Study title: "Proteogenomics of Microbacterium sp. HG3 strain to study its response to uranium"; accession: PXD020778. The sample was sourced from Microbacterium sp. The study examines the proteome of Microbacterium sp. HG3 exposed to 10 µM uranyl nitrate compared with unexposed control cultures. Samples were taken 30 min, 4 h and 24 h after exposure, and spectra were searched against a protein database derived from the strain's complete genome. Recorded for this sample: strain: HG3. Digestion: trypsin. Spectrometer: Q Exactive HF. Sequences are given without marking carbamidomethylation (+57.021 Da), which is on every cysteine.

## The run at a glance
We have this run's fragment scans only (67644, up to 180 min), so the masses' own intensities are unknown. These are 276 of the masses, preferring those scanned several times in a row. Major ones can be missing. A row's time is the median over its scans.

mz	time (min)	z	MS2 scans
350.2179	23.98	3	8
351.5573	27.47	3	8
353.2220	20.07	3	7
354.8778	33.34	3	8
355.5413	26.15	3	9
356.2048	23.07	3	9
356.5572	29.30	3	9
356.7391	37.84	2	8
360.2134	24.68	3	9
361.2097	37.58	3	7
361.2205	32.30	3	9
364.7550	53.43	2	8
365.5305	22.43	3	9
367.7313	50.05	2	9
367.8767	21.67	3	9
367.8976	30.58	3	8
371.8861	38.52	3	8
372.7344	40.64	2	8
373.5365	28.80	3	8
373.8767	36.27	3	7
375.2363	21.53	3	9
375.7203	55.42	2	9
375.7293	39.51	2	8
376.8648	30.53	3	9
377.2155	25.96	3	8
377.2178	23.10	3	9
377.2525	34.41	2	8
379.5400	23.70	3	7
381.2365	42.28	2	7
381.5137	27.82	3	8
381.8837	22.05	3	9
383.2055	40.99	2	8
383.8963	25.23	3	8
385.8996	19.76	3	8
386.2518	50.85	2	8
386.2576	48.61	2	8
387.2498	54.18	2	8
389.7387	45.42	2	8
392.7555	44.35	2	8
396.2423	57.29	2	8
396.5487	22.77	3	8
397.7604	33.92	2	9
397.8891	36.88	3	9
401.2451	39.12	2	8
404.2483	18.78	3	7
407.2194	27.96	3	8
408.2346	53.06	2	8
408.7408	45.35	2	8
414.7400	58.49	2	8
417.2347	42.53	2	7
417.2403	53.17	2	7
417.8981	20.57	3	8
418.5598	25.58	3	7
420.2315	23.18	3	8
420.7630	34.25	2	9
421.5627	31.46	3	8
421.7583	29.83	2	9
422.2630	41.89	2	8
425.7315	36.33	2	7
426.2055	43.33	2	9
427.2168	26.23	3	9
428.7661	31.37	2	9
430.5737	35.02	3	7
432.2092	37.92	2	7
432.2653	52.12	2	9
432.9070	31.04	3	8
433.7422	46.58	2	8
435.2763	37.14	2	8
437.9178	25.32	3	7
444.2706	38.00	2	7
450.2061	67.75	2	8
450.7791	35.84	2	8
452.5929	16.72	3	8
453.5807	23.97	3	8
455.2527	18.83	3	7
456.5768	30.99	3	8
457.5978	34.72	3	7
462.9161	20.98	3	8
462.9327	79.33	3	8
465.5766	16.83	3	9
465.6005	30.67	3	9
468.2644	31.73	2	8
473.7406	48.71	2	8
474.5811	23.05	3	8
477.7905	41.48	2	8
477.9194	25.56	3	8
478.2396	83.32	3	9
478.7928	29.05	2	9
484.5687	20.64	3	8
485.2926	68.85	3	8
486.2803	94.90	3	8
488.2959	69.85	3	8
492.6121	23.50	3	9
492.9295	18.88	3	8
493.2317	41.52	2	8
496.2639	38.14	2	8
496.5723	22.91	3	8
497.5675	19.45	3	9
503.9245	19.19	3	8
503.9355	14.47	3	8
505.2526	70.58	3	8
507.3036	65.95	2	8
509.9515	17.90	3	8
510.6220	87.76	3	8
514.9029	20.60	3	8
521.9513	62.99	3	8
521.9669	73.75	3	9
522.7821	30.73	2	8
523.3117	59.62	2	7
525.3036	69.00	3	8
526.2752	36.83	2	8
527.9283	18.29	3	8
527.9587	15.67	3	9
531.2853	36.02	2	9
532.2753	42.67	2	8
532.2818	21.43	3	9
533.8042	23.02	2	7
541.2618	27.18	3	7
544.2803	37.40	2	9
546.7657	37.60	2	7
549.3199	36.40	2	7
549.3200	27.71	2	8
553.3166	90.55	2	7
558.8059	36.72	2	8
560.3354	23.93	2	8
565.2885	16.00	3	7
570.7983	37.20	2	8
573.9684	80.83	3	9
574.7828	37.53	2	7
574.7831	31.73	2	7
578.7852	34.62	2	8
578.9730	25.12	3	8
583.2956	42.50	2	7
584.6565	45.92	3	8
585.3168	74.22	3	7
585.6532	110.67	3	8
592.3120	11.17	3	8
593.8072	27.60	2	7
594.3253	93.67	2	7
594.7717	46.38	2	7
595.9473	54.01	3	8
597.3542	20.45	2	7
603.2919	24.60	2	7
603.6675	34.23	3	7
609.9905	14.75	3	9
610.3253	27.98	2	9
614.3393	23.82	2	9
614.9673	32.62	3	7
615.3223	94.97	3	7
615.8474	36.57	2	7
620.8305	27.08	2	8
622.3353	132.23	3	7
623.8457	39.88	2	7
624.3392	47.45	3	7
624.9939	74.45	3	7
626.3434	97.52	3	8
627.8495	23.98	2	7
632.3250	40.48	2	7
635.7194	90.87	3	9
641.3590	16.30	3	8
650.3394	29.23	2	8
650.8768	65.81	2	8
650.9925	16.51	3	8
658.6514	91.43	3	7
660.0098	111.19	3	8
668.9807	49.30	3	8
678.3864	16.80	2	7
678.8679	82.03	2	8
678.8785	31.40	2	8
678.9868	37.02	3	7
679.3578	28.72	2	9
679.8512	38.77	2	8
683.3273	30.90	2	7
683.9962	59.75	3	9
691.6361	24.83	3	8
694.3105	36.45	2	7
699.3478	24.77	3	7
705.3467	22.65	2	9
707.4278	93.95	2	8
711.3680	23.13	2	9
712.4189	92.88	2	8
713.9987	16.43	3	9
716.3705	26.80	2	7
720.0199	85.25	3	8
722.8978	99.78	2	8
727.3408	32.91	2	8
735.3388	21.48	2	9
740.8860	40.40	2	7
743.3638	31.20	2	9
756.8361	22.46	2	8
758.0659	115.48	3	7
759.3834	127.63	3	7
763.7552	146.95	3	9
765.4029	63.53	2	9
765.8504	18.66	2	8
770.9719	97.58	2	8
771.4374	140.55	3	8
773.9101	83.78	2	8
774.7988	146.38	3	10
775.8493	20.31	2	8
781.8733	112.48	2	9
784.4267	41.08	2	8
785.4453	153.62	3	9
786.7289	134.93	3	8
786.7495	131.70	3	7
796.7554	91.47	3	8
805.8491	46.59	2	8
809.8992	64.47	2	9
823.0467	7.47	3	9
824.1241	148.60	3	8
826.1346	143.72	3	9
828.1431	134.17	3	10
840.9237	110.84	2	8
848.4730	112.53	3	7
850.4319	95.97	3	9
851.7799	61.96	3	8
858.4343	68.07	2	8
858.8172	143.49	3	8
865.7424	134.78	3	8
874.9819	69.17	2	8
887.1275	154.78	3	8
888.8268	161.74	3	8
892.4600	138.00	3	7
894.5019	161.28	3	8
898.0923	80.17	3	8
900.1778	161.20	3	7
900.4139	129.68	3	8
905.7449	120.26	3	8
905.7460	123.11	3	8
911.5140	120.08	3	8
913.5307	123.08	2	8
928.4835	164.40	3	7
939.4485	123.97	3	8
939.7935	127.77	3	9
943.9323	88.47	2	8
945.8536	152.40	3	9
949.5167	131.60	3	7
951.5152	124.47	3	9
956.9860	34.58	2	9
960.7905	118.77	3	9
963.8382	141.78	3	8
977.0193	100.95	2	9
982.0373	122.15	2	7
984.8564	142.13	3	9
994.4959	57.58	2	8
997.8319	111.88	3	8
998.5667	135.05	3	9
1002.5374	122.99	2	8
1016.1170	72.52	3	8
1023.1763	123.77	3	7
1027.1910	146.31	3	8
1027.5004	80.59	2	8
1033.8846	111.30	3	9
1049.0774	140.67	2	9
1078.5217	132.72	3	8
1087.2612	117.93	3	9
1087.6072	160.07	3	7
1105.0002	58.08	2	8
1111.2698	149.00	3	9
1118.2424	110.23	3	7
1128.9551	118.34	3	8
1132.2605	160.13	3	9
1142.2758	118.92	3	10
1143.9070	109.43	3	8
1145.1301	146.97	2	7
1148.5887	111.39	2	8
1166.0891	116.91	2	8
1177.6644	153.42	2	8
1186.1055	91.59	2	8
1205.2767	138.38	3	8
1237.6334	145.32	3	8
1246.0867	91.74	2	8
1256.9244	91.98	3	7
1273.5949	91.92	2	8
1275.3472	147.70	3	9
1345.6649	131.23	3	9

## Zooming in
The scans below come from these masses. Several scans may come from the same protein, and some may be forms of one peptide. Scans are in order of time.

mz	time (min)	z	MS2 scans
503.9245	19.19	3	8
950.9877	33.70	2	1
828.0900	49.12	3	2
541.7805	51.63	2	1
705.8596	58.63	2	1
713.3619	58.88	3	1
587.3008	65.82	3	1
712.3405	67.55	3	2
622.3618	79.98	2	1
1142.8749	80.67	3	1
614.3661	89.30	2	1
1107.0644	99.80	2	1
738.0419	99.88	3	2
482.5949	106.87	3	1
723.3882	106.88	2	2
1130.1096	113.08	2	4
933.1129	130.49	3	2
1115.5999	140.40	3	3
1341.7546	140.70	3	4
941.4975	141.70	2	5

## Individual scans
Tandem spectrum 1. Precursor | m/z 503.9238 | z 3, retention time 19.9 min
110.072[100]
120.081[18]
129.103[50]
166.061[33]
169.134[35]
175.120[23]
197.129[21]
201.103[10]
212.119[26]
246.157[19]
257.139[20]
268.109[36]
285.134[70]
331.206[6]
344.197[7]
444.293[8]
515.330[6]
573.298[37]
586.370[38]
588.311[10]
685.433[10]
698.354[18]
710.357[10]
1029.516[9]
Best hit: FHPVFTAHPTEAR
Est. probability: 99%
Source protein: Phosphoenolpyruvate carboxylase (ppc, A0A4Y4BB56, Microbacterium maritypicum)
Fragment matches:
110.072 → imm(H)
120.081 → imm(F)
169.134 → internal PV-CO
175.120 → y1
197.129 → internal PV
246.157 → y2
257.139 → a2
285.134 → b2
344.197 → internal PVF
573.298 → y5
710.357 → y6
1029.516 → y9
Probable co-eluting peptide: RPLSEDKVAAIGVR [z=3] - y4 444.293, y5 515.330, y6 586.370, y7 685.433

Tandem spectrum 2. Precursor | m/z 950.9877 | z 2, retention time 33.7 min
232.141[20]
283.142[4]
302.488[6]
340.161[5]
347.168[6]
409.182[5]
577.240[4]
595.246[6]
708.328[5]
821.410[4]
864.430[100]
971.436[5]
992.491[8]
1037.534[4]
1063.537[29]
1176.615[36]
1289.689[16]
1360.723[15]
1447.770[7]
Best hit: GGGPANSAILAQPPHSVDGR
Est. probability: 99%
Source protein: Phosphoenolpyruvate carboxylase (ppc, A0A4Y4BB56, Microbacterium maritypicum)
Fragment matches:
232.141 → y2
283.142 → internal PAN
340.161 → b5
347.168 → y3
595.246 → b8-NH3
708.328 → b9-NH3
821.410 → b10-NH3
864.430 → y8
992.491 → y9
1037.534 → b12
1063.537 → y10
1176.615 → y11
1289.689 → y12
1360.723 → y13
1447.770 → y14

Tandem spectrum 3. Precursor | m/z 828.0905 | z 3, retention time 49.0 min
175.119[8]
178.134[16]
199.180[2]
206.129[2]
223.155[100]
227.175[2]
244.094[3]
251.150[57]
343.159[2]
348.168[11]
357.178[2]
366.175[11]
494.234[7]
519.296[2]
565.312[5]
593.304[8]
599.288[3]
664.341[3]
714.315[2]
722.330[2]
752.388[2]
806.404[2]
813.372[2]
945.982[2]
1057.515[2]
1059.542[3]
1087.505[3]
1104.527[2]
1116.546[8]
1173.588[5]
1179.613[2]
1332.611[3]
Best hit: HIDQVAAATLLASSPTEEERTSR
Est. probability: 90%
Source protein: Phosphoenolpyruvate carboxylase (ppc, A0A4Y4BB56, Microbacterium maritypicum)
Fragment matches:
175.119 → y1
199.180 → internal LL-CO
223.155 → a2
227.175 → internal LL
244.094 → internal DQ
251.150 → b2
343.159 → internal DQV
348.168 → b3-H2O
357.178 → internal IDQ
366.175 → b3
494.234 → b4
519.296 → y4
593.304 → b5
664.341 → b6
806.404 → b8
1087.505 → y9-NH3
1104.527 → y9
1116.546 → y21^2
1332.611 → y12-NH3

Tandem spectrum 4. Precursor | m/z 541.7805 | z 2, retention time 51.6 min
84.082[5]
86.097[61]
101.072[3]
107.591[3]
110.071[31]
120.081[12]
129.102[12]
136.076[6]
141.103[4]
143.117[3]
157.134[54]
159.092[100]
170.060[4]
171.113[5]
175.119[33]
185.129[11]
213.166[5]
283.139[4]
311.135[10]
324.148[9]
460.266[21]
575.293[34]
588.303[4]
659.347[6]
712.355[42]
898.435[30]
Best hit: ALWHDWVR
Est. probability: 99%
Fragment matches:
86.097 → imm(L/I)
110.071 → imm(H)
157.134 → a2
159.092 → imm(W)
175.119 → y1
185.129 → b2
324.148 → internal WH
460.266 → y3
575.293 → y4
712.355 → y5
898.435 → y6

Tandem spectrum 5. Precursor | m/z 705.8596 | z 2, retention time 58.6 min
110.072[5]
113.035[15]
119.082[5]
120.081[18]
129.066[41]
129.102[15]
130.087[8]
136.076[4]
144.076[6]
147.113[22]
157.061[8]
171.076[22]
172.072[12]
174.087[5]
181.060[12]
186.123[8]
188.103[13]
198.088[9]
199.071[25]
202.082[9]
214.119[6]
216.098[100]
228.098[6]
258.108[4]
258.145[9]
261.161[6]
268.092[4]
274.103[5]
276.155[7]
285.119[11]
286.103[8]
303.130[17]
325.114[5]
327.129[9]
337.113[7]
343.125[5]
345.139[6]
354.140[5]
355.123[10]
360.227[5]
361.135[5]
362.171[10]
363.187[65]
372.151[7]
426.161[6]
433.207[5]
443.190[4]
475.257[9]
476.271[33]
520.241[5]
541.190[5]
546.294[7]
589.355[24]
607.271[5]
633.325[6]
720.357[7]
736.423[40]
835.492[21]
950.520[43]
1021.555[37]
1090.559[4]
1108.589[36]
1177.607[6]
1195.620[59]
Best hit: TNSSADVFLISEK
Est. probability: 99%
Fragment matches:
120.081 → imm(F)
129.102 → y1-H2O
130.087 → y1-NH3
147.113 → y1
174.087 → internal NS-CO
188.103 → a2
198.088 → b2-H2O
199.071 → b2-NH3
202.082 → internal NS
216.098 → b2
258.145 → y2-H2O
261.161 → internal FL
274.103 → internal SAD
276.155 → y2
285.119 → b3-H2O
286.103 → b3-NH3
303.130 → b3
360.227 → internal VFL
361.135 → internal SSAD
362.171 → internal DVF
363.187 → y3
372.151 → b4-H2O
433.207 → internal ADVF
443.190 → b5-H2O
475.257 → internal DVFL
476.271 → y4
589.355 → y5
736.423 → y6
835.492 → y7
950.520 → y8
1021.555 → y9
1108.589 → y10
1177.607 → y11-H2O
1195.620 → y11

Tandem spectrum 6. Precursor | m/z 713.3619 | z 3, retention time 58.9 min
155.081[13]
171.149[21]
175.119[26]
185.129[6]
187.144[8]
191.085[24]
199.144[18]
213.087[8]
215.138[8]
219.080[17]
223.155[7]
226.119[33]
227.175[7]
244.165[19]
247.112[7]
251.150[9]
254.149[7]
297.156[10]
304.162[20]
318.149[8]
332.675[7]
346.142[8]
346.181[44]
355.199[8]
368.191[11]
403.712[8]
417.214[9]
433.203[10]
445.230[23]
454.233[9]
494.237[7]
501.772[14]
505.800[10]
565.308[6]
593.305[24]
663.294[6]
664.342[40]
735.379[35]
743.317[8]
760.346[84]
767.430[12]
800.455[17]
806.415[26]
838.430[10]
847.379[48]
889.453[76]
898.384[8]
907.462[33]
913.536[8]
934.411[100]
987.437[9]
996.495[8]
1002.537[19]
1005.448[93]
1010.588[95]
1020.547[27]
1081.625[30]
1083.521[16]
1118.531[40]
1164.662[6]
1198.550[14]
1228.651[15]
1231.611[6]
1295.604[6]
Relative to scan 3, this peptide measures about 344.19 Da lighter. Shared peaks include that scan's b2, b4, b5, b6, b8 and y1. Shifted by that mass: that scan's y9 to 760.346 (y6 here).
Best hit: HIDQVAAATLLASSPTEEER
Est. probability: 99%
Source protein: Phosphoenolpyruvate carboxylase (ppc, A0A4Y4BB56, Microbacterium maritypicum)
Fragment matches:
175.119 → y1
185.129 → internal LA
187.144 → internal TL-CO
215.138 → internal TL
223.155 → a2
227.175 → internal LL
251.150 → b2
297.156 → b5^2
304.162 → y2
332.675 → b6^2
368.191 → b7^2
403.712 → b8^2
433.203 → y3
445.230 → b9-H2O^2
454.233 → b9^2
494.237 → b4
501.772 → b10-H2O^2
565.308 → a5
593.305 → b5
663.294 → y5
664.342 → b6
735.379 → b7
743.317 → y6-NH3
760.346 → y6
806.415 → b8
847.379 → y7
889.453 → b9-H2O
907.462 → b9
934.411 → y8
987.437 → y9-H2O
1002.537 → b10-H2O
1005.448 → y9
1020.547 → b10
1118.531 → y10
1231.611 → y11

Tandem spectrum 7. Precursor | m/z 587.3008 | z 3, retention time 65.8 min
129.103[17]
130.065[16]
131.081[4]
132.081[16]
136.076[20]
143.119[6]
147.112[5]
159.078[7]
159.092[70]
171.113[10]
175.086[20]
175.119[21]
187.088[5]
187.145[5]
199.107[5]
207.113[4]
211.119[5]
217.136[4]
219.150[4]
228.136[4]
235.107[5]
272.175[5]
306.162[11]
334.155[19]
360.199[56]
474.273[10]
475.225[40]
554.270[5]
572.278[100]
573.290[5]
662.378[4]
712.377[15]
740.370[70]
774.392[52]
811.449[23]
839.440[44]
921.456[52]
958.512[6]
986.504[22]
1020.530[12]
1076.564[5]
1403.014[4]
Best hit: ARATGDPAVFWLDANR
Est. probability: 90%
Source protein: NADP-dependent isocitrate dehydrogenase (NMQ05_05555, A0ACD4B8W8, Microbacterium maritypicum)
Fragment matches:
131.081 → internal TG-CO
143.119 → internal AV-CO
159.078 → internal TG
159.092 → imm(W)
171.113 → internal AV
175.119 → y1
211.119 → b2-NH3
306.162 → internal FW-CO
334.155 → internal FW
360.199 → y3
475.225 → y4
554.270 → b6-H2O
572.278 → b6
712.377 → a8
740.370 → b8
774.392 → y6
839.440 → b9
921.456 → y7
958.512 → a10
986.504 → b10
1020.530 → y8

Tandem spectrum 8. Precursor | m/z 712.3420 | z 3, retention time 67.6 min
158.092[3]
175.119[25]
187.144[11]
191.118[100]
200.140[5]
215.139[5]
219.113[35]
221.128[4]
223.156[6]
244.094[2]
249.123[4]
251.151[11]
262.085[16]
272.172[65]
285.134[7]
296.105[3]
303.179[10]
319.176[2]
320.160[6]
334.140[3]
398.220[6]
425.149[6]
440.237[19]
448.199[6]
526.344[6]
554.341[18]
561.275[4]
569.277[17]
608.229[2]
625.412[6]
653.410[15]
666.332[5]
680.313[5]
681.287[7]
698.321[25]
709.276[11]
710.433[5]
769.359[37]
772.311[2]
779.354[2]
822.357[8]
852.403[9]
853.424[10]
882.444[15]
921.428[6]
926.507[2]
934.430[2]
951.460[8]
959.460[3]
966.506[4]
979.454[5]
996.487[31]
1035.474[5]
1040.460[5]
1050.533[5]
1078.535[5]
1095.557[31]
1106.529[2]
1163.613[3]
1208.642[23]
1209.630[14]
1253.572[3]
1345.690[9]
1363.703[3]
Best hit: AFTCYFHLVNLAEEHQR
Est. probability: 99%
Source protein: Phosphoenolpyruvate carboxylase (ppc, A0A4Y4BB56, Microbacterium maritypicum)
Fragment matches:
158.092 → y1-NH3
175.119 → y1
191.118 → a2
219.113 → b2
221.128 → internal FT-CO
223.156 → internal HL-CO
249.123 → internal FT
251.151 → internal HL
262.085 → internal TC
285.134 → internal FH
303.179 → y2
320.160 → b3
398.220 → internal FHL
425.149 → internal TCY
440.237 → y3
448.199 → internal YFH
569.277 → y4
608.229 → internal CYFH
680.313 → y5-H2O
698.321 → y5
769.359 → y6
772.311 → b6-H2O
882.444 → y7
979.454 → y8-NH3
996.487 → y8
1040.460 → b8
1078.535 → y9-NH3
1095.557 → y9
1208.642 → y10
1253.572 → b10
1345.690 → y11

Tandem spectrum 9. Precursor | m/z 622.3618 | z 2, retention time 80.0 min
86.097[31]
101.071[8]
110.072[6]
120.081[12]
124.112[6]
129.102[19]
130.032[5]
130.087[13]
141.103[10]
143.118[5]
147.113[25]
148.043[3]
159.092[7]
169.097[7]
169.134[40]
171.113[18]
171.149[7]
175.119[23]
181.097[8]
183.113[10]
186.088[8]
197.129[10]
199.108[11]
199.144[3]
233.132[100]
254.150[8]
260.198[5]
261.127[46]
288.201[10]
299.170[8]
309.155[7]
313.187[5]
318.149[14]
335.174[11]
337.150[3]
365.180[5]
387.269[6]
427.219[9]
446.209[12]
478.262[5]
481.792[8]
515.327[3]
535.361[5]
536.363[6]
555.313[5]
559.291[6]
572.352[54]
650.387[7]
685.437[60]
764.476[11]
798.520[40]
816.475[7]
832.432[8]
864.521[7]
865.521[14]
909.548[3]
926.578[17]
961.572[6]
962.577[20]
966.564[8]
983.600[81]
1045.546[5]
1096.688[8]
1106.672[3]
Best hit: M[+15.9949]LGQLLGQVLR
Est. probability: 99%
Source protein: Phosphoenolpyruvate carboxylase (ppc, A0A4Y4BB56, Microbacterium maritypicum)
Fragment matches:
86.097 → imm(L/I)
101.071 → imm(Q)
143.118 → internal LG-CO
171.113 → internal LG
175.119 → y1
186.088 → internal GQ
197.129 → b2-CH4SO
233.132 → a2
254.150 → b3-CH4SO
261.127 → b2
288.201 → y2
299.170 → internal LGQ
318.149 → b3
387.269 → y3
446.209 → b4
515.327 → y4
559.291 → b5
572.352 → y5
685.437 → y6
798.520 → y7
909.548 → y8-NH3
926.578 → y8
983.600 → y9
1096.688 → y10

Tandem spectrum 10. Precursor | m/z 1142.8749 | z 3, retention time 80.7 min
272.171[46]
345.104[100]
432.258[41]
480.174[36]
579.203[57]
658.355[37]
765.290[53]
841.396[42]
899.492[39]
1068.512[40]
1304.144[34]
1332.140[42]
Best hit: NDDYAWGPHDAEAPNFETLRVEIQPEASVR
Est. probability: 60%
Fragment matches:
345.104 → b3
432.258 → y4
579.203 → b5
658.355 → y6
765.290 → b6
899.492 → y8

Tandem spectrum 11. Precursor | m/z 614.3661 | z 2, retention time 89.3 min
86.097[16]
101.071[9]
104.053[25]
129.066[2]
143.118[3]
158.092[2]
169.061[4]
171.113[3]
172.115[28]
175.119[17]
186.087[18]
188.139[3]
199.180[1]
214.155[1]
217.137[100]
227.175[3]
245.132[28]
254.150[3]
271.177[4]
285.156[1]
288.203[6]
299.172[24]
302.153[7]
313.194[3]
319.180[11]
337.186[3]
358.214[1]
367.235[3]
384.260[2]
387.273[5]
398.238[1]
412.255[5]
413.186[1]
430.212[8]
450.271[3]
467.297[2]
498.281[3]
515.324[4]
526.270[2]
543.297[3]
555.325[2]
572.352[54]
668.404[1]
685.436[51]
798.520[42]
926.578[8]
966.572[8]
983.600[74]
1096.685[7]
Against scan 9, this peptide measures about 15.99 Da lighter. Recurring here: that scan's y2, y3, y5, y6, y7, y8, y9 and y10. Shifted by that mass: that scan's b2 to 245.132, b3 to 302.153, b4 to 430.212, b5 to 543.297.
Best hit: MLGQLLGQVLR
Est. probability: 99%
Source protein: Phosphoenolpyruvate carboxylase (ppc, A0A4Y4BB56, Microbacterium maritypicum)
Fragment matches:
86.097 → imm(L/I)
101.071 → imm(Q)
104.053 → imm(M)
143.118 → internal LG-CO
158.092 → y1-NH3
171.113 → internal LG
175.119 → y1
186.087 → internal GQ
199.180 → internal LL-CO
217.137 → a2
227.175 → internal LL
245.132 → b2
271.177 → y2-NH3
285.156 → internal GQV
288.203 → y2
299.172 → internal LGQ
302.153 → b3
387.273 → y3
398.238 → internal LGQV
412.255 → internal LGQL
413.186 → b4-NH3
430.212 → b4
526.270 → b5-NH3
543.297 → b5
555.325 → y5-NH3
572.352 → y5
668.404 → y6-NH3
685.436 → y6
798.520 → y7
926.578 → y8
966.572 → y9-NH3
983.600 → y9
1096.685 → y10

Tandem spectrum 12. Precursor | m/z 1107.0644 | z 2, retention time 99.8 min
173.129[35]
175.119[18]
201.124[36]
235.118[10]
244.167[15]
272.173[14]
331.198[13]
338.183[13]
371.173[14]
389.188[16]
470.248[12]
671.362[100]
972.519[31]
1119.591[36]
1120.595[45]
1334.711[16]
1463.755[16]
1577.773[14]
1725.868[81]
Best hit: TVMGVFDETLFTTVPHVYR picked at isotope +1
Est. probability: 90%
Source protein: Phosphoenolpyruvate carboxylase (ppc, A0A4Y4BB56, Microbacterium maritypicum)
Fragment matches:
173.129 → a2
175.119 → y1
201.124 → b2
235.118 → internal PH
338.183 → y2
371.173 → b4-H2O
389.188 → b4
470.248 → b5-H2O
671.362 → y5
972.519 → y8
1119.591 → y9
1120.595 → y9 isotope
1577.773 → y13

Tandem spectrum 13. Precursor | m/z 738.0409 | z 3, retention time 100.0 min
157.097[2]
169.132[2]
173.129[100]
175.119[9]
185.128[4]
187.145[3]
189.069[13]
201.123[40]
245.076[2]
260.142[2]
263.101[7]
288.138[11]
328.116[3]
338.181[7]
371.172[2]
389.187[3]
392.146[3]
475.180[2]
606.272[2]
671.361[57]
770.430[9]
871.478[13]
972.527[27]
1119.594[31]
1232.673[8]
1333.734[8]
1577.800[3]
Best hit: TVMGVFDETLFTTVPHVYR
Est. probability: 99%
Source protein: Phosphoenolpyruvate carboxylase (ppc, A0A4Y4BB56, Microbacterium maritypicum)
Fragment matches:
157.097 → internal GV
173.129 → a2
175.119 → y1
189.069 → internal MG
201.123 → b2
245.076 → internal DE
263.101 → internal FD
288.138 → internal VMG
338.181 → y2
371.172 → b4-H2O
389.187 → b4
392.146 → internal FDE
671.361 → y5
770.430 → y6
871.478 → y7
972.527 → y8
1119.594 → y9
1232.673 → y10
1333.734 → y11
1577.800 → y13

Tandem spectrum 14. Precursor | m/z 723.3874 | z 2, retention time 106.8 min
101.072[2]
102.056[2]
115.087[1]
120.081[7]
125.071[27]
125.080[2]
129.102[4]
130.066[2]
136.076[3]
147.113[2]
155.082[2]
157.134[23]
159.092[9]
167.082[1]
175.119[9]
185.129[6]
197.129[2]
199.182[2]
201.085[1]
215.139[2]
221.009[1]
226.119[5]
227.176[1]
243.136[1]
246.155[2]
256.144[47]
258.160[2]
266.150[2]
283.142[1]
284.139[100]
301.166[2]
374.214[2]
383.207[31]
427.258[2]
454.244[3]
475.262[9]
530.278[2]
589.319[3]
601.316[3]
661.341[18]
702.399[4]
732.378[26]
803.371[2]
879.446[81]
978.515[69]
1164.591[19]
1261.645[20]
Best hit: AIPWVFAWTQAR
Est. probability: 99%
Source protein: Phosphoenolpyruvate carboxylase (ppc, A0A4Y4BB56, Microbacterium maritypicum)
Fragment matches:
101.072 → imm(Q)
120.081 → imm(F)
157.134 → a2
159.092 → imm(W)
175.119 → y1
185.129 → b2
246.155 → y2
256.144 → internal PW-CO
284.139 → internal PW
374.214 → y3
383.207 → internal PWV
475.262 → y4
530.278 → internal PWVF
601.316 → internal PWVFA
661.341 → y5
732.378 → y6
879.446 → y7
978.515 → y8
1164.591 → y9
1261.645 → y10

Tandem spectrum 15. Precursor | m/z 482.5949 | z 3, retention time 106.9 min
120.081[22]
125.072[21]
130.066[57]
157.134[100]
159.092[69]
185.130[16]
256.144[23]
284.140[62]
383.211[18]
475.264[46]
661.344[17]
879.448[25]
Same neutral mass as scan 14, at another charge and at about the same time. Recurring here: that scan's b2, y4, y5 and y7.
Best hit: AIPWVFAWTQAR
Est. probability: 90%
Source protein: Phosphoenolpyruvate carboxylase (ppc, A0A4Y4BB56, Microbacterium maritypicum)
Fragment matches:
120.081 → imm(F)
157.134 → a2
159.092 → imm(W)
185.130 → b2
256.144 → internal PW-CO
284.140 → internal PW
383.211 → internal PWV
475.264 → y4
661.344 → y5
879.448 → y7

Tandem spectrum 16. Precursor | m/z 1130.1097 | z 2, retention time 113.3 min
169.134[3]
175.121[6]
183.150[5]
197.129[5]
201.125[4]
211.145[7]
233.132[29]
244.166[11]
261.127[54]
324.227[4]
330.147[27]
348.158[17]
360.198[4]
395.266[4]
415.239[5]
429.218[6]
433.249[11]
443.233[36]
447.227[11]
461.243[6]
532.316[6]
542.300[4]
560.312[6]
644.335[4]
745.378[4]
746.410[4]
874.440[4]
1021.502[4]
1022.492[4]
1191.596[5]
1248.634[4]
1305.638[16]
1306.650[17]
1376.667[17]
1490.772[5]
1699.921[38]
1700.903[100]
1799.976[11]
Best hit: M[+15.9949]LSIVPLLAGGGLFETGAGGSAPK
Est. probability: 99%
Source protein: NADP-dependent isocitrate dehydrogenase (NMQ05_05555, A0ACD4B8W8, Microbacterium maritypicum)
Fragment matches:
183.150 → internal PL-CO
197.129 → b2-CH4SO
201.125 → internal LS
211.145 → internal PL
233.132 → a2
244.166 → y2
261.127 → b2
324.227 → internal PLL
330.147 → b3-H2O
348.158 → b3
395.266 → internal PLLA
433.249 → a4
443.233 → b4-H2O
447.227 → internal GLFE
461.243 → b4
532.316 → a5
542.300 → b5-H2O
560.312 → b5
644.335 → y8
745.378 → y9
874.440 → y10
1021.502 → y11
1191.596 → y13
1248.634 → y14
1305.638 → y15
1306.650 → y15 isotope
1376.667 → y16
1699.921 → y19

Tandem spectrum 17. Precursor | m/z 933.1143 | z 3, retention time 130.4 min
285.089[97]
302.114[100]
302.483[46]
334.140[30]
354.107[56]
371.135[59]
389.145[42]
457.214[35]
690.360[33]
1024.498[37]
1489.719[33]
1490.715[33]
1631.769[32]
Best hit: WDSLGEFFALAASLEHFADRTGNDK
Est. probability: 60%
Source protein: NADP-dependent isocitrate dehydrogenase (NMQ05_05555, A0ACD4B8W8, Microbacterium maritypicum), if the peptide is right
Fragment matches:
302.114 → b2
334.140 → internal GEF
371.135 → b3-H2O
389.145 → b3
690.360 → y6
1489.719 → y13
1490.715 → b14-H2O
1631.769 → y15

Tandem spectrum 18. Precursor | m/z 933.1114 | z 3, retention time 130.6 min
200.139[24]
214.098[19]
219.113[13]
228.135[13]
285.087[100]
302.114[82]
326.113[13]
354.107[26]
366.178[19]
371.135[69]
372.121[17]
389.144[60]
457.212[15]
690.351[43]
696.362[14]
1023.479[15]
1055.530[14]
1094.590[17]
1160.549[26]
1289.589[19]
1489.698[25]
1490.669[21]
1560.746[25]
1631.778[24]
Best hit: WDSLGEFFALAASLEHFADRTGNDK
Est. probability: 90%
Source protein: NADP-dependent isocitrate dehydrogenase (NMQ05_05555, A0ACD4B8W8, Microbacterium maritypicum)
Fragment matches:
219.113 → internal FA
302.114 → b2
371.135 → b3-H2O
389.144 → b3
690.351 → y6
1023.479 → y9
1055.530 → y19^2
1160.549 → y10
1289.589 → y11
1489.698 → y13
1560.746 → y14
1631.778 → y15

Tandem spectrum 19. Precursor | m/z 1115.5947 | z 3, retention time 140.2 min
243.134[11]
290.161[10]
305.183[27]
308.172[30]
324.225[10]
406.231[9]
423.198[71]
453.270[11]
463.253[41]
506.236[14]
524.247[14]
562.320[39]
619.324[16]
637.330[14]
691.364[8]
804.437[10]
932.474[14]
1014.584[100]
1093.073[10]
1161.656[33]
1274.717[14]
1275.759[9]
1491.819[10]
Best hit: HGLDTISVTGNVLRDYLTDLFPILEVGTSAK
Est. probability: 90%
Source protein: NADP-dependent isocitrate dehydrogenase (NMQ05_05555, A0ACD4B8W8, Microbacterium maritypicum)
Fragment matches:
243.134 → internal LE
290.161 → b3-H2O
305.183 → y3
308.172 → b3
406.231 → y4
423.198 → b4
453.270 → internal PILE
463.253 → y5
506.236 → b5-H2O
524.247 → b5
562.320 → y6
619.324 → b6-H2O
637.330 → b6
691.364 → y7
804.437 → y8
1014.584 → y10
1161.656 → y11

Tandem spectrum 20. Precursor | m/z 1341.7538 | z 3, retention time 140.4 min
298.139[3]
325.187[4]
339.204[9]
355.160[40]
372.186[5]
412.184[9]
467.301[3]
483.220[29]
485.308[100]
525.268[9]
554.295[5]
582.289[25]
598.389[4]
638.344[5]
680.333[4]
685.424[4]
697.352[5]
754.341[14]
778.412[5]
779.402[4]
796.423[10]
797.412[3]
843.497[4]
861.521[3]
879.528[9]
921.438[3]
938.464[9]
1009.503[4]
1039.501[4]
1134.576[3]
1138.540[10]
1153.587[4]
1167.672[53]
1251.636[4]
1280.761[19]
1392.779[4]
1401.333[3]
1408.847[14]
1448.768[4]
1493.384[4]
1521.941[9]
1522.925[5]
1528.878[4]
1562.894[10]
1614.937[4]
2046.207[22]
Best hit: LTPEQQVGDALAELGGLATLPEANIIKLPNISASIPQLK
Est. probability: 90%
Source protein: a variant or close relative of NADP-dependent isocitrate dehydrogenase (NMQ05_05555, A0ACD4B8W8, Microbacterium maritypicum)
Fragment matches:
298.139 → internal PEA
325.187 → internal LPN
339.204 → internal IPQ
355.160 → internal PEQ
412.184 → internal PEAN
467.301 → y4-H2O
483.220 → internal PEQQ
485.308 → y4
525.268 → internal PEANI
582.289 → internal PEQQV
598.389 → y5
680.333 → b6-NH3
685.424 → y6
697.352 → b6
778.412 → b7-H2O
779.402 → b7-NH3
796.423 → b7
843.497 → y8
1039.501 → b10
1134.576 → b11-H2O
1167.672 → y11
1280.761 → y12
1408.847 → y13
1521.941 → y14
2046.207 → y19

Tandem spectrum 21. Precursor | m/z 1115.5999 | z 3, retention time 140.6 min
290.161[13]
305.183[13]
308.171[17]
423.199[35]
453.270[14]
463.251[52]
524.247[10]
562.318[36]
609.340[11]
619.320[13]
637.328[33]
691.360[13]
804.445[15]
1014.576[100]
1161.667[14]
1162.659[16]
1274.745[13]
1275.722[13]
The same precursor as scan 19 and at about the same time. Shared peaks include scan 19's b5, b6, y3, y5, y6, y7, y8 and y10.
Best hit: HGLDTISVTGNVLRDYLTDLFPILEVGTSAK
Est. probability: 90%
Source protein: NADP-dependent isocitrate dehydrogenase (NMQ05_05555, A0ACD4B8W8, Microbacterium maritypicum)
Fragment matches:
290.161 → b3-H2O
305.183 → y3
308.171 → b3
423.199 → b4
453.270 → internal PILE
463.251 → y5
524.247 → b5
562.318 → y6
619.320 → b6-H2O
637.328 → b6
691.360 → y7
804.445 → y8
1014.576 → y10
1274.745 → y12

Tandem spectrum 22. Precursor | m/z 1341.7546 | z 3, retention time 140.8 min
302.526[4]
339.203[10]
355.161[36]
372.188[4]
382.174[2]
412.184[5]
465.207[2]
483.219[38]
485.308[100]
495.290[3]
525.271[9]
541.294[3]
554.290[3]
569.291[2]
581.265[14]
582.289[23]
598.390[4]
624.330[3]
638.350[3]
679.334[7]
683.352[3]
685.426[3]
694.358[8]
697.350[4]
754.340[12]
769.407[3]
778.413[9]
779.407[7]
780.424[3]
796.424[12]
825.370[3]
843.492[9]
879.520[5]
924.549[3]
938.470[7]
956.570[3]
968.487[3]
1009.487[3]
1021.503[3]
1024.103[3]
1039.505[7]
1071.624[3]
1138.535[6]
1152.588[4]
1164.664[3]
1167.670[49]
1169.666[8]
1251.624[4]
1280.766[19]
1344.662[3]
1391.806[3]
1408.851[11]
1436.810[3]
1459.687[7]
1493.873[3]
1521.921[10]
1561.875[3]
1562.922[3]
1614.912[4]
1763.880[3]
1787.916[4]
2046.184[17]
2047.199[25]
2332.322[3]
Same precursor as scan 20 and at about the same time. Shared peaks include scan 20's y5, y6, y8, y11, y12, y13, y14 and y19.
Best hit: LTPEQQVGDALAELGGLATLPEANIIKLPNISASIPQLK
Est. probability: 90%
Source protein: a variant or close relative of NADP-dependent isocitrate dehydrogenase (NMQ05_05555, A0ACD4B8W8, Microbacterium maritypicum)
Fragment matches:
339.203 → internal IPQ
355.161 → internal PEQ
412.184 → internal PEAN
483.219 → internal PEQQ
485.308 → y4
541.294 → a5
569.291 → b5
582.289 → internal PEQQV
598.390 → y5
638.350 → internal PEANII
679.334 → b6-H2O
685.426 → y6
697.350 → b6
778.413 → b7-H2O
796.424 → b7
843.492 → y8
956.570 → y9
1021.503 → b10-H2O
1039.505 → b10
1071.624 → y20-NH3^2
1152.588 → b11
1167.670 → y11
1280.766 → y12
1391.806 → y13-NH3
1408.851 → y13
1521.921 → y14
2046.184 → y19
2047.199 → y19 isotope

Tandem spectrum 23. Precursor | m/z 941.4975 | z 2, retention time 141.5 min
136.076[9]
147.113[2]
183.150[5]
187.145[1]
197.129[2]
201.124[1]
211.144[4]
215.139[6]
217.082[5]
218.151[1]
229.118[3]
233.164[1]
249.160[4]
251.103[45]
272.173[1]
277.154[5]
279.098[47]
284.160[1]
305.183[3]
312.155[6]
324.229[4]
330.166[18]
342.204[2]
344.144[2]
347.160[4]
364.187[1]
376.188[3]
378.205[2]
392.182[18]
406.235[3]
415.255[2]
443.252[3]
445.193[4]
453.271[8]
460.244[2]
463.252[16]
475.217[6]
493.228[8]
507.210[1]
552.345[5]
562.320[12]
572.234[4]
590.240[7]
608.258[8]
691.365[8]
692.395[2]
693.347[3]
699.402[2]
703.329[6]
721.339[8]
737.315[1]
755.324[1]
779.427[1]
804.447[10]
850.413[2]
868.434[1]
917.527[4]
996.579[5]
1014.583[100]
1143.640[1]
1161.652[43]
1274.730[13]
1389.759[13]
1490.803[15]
Compared with scan 19, the neutral mass is about 1462.78 Da lighter. The peaks in common include scan 19's y3, y4, y5, y6, y7, y8, y10 and y11.
Best hit: DYLTDLFPILEVGTSAK
Est. probability: 99%
Source protein: NADP-dependent isocitrate dehydrogenase (NMQ05_05555, A0ACD4B8W8, Microbacterium maritypicum)
Fragment matches:
136.076 → imm(Y)
147.113 → y1
183.150 → internal PI-CO
187.145 → internal LT-CO
197.129 → internal LT-H2O
201.124 → y2-NH3
211.144 → internal PI
215.139 → internal LT
217.082 → internal TD
218.151 → y2
229.118 → internal DL
249.160 → internal YL-CO
251.103 → a2
277.154 → internal YL
279.098 → b2
305.183 → y3
312.155 → internal LTD-H2O
324.229 → internal PIL
330.166 → internal LTD
342.204 → internal LEV
364.187 → a3
376.188 → internal DLF
378.205 → internal YLT
392.182 → b3
406.235 → y4
443.252 → internal LTDL
453.271 → internal PILE
463.252 → y5
475.217 → b4-H2O
493.228 → b4
562.320 → y6
590.240 → b5-H2O
608.258 → b5
691.365 → y7
693.347 → a6
703.329 → b6-H2O
721.339 → b6
804.447 → y8
917.527 → y9
996.579 → y10-H2O
1014.583 → y10
1143.640 → y11-H2O
1161.652 → y11
1274.730 → y12
1389.759 → y13
1490.803 → y14

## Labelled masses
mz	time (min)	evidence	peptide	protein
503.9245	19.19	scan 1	FHPVFTAHPTEAR	ppc
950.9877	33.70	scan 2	GGGPANSAILAQPPHSVDGR	ppc
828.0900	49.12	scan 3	HIDQVAAATLLASSPTEEERTSR	ppc
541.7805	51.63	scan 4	ALWHDWVR	-
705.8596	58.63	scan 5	TNSSADVFLISEK	-
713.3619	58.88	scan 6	HIDQVAAATLLASSPTEEER	ppc
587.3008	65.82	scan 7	ARATGDPAVFWLDANR	NADP-dependent isocitrate dehydrogenase (A0ACD4B8W8)
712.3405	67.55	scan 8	AFTCYFHLVNLAEEHQR	ppc
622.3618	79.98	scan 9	M[+15.9949]LGQLLGQVLR	ppc
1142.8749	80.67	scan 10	NDDYAWGPHDAEAPNFETLRVEIQPEASVR (uncertain)	-
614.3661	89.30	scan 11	MLGQLLGQVLR	ppc
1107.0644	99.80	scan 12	TVMGVFDETLFTTVPHVYR picked at isotope +1	ppc
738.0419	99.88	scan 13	TVMGVFDETLFTTVPHVYR	ppc
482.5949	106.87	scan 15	AIPWVFAWTQAR	ppc
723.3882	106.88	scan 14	AIPWVFAWTQAR	ppc
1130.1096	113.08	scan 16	M[+15.9949]LSIVPLLAGGGLFETGAGGSAPK	NADP-dependent isocitrate dehydrogenase (A0ACD4B8W8)
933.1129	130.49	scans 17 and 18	WDSLGEFFALAASLEHFADRTGNDK	NADP-dependent isocitrate dehydrogenase (A0ACD4B8W8)
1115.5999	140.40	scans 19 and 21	HGLDTISVTGNVLRDYLTDLFPILEVGTSAK	NADP-dependent isocitrate dehydrogenase (A0ACD4B8W8)
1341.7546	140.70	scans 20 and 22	LTPEQQVGDALAELGGLATLPEANIIKLPNISASIPQLK	a variant or close relative of NADP-dependent isocitrate dehydrogenase (A0ACD4B8W8)
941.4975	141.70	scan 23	DYLTDLFPILEVGTSAK	NADP-dependent isocitrate dehydrogenase (A0ACD4B8W8)

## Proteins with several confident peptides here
- Scans 1, 2, 3, 6, 8, 9, 11, 12, 13, 14 and 15: 8 peptides of Phosphoenolpyruvate carboxylase (ppc, A0A4Y4BB56, Microbacterium maritypicum). These scans cover residues 38-48, 99-115, 160-172, 233-251, 602-621, 644-666 and 732-743 of its 897 residues.
- Scans 7, 16, 18, 19, 20, 21, 22 and 23: 6 peptides of NADP-dependent isocitrate dehydrogenase (NMQ05_05555, A0ACD4B8W8, Microbacterium maritypicum) or of its close relatives. Scan 17 may belong here too.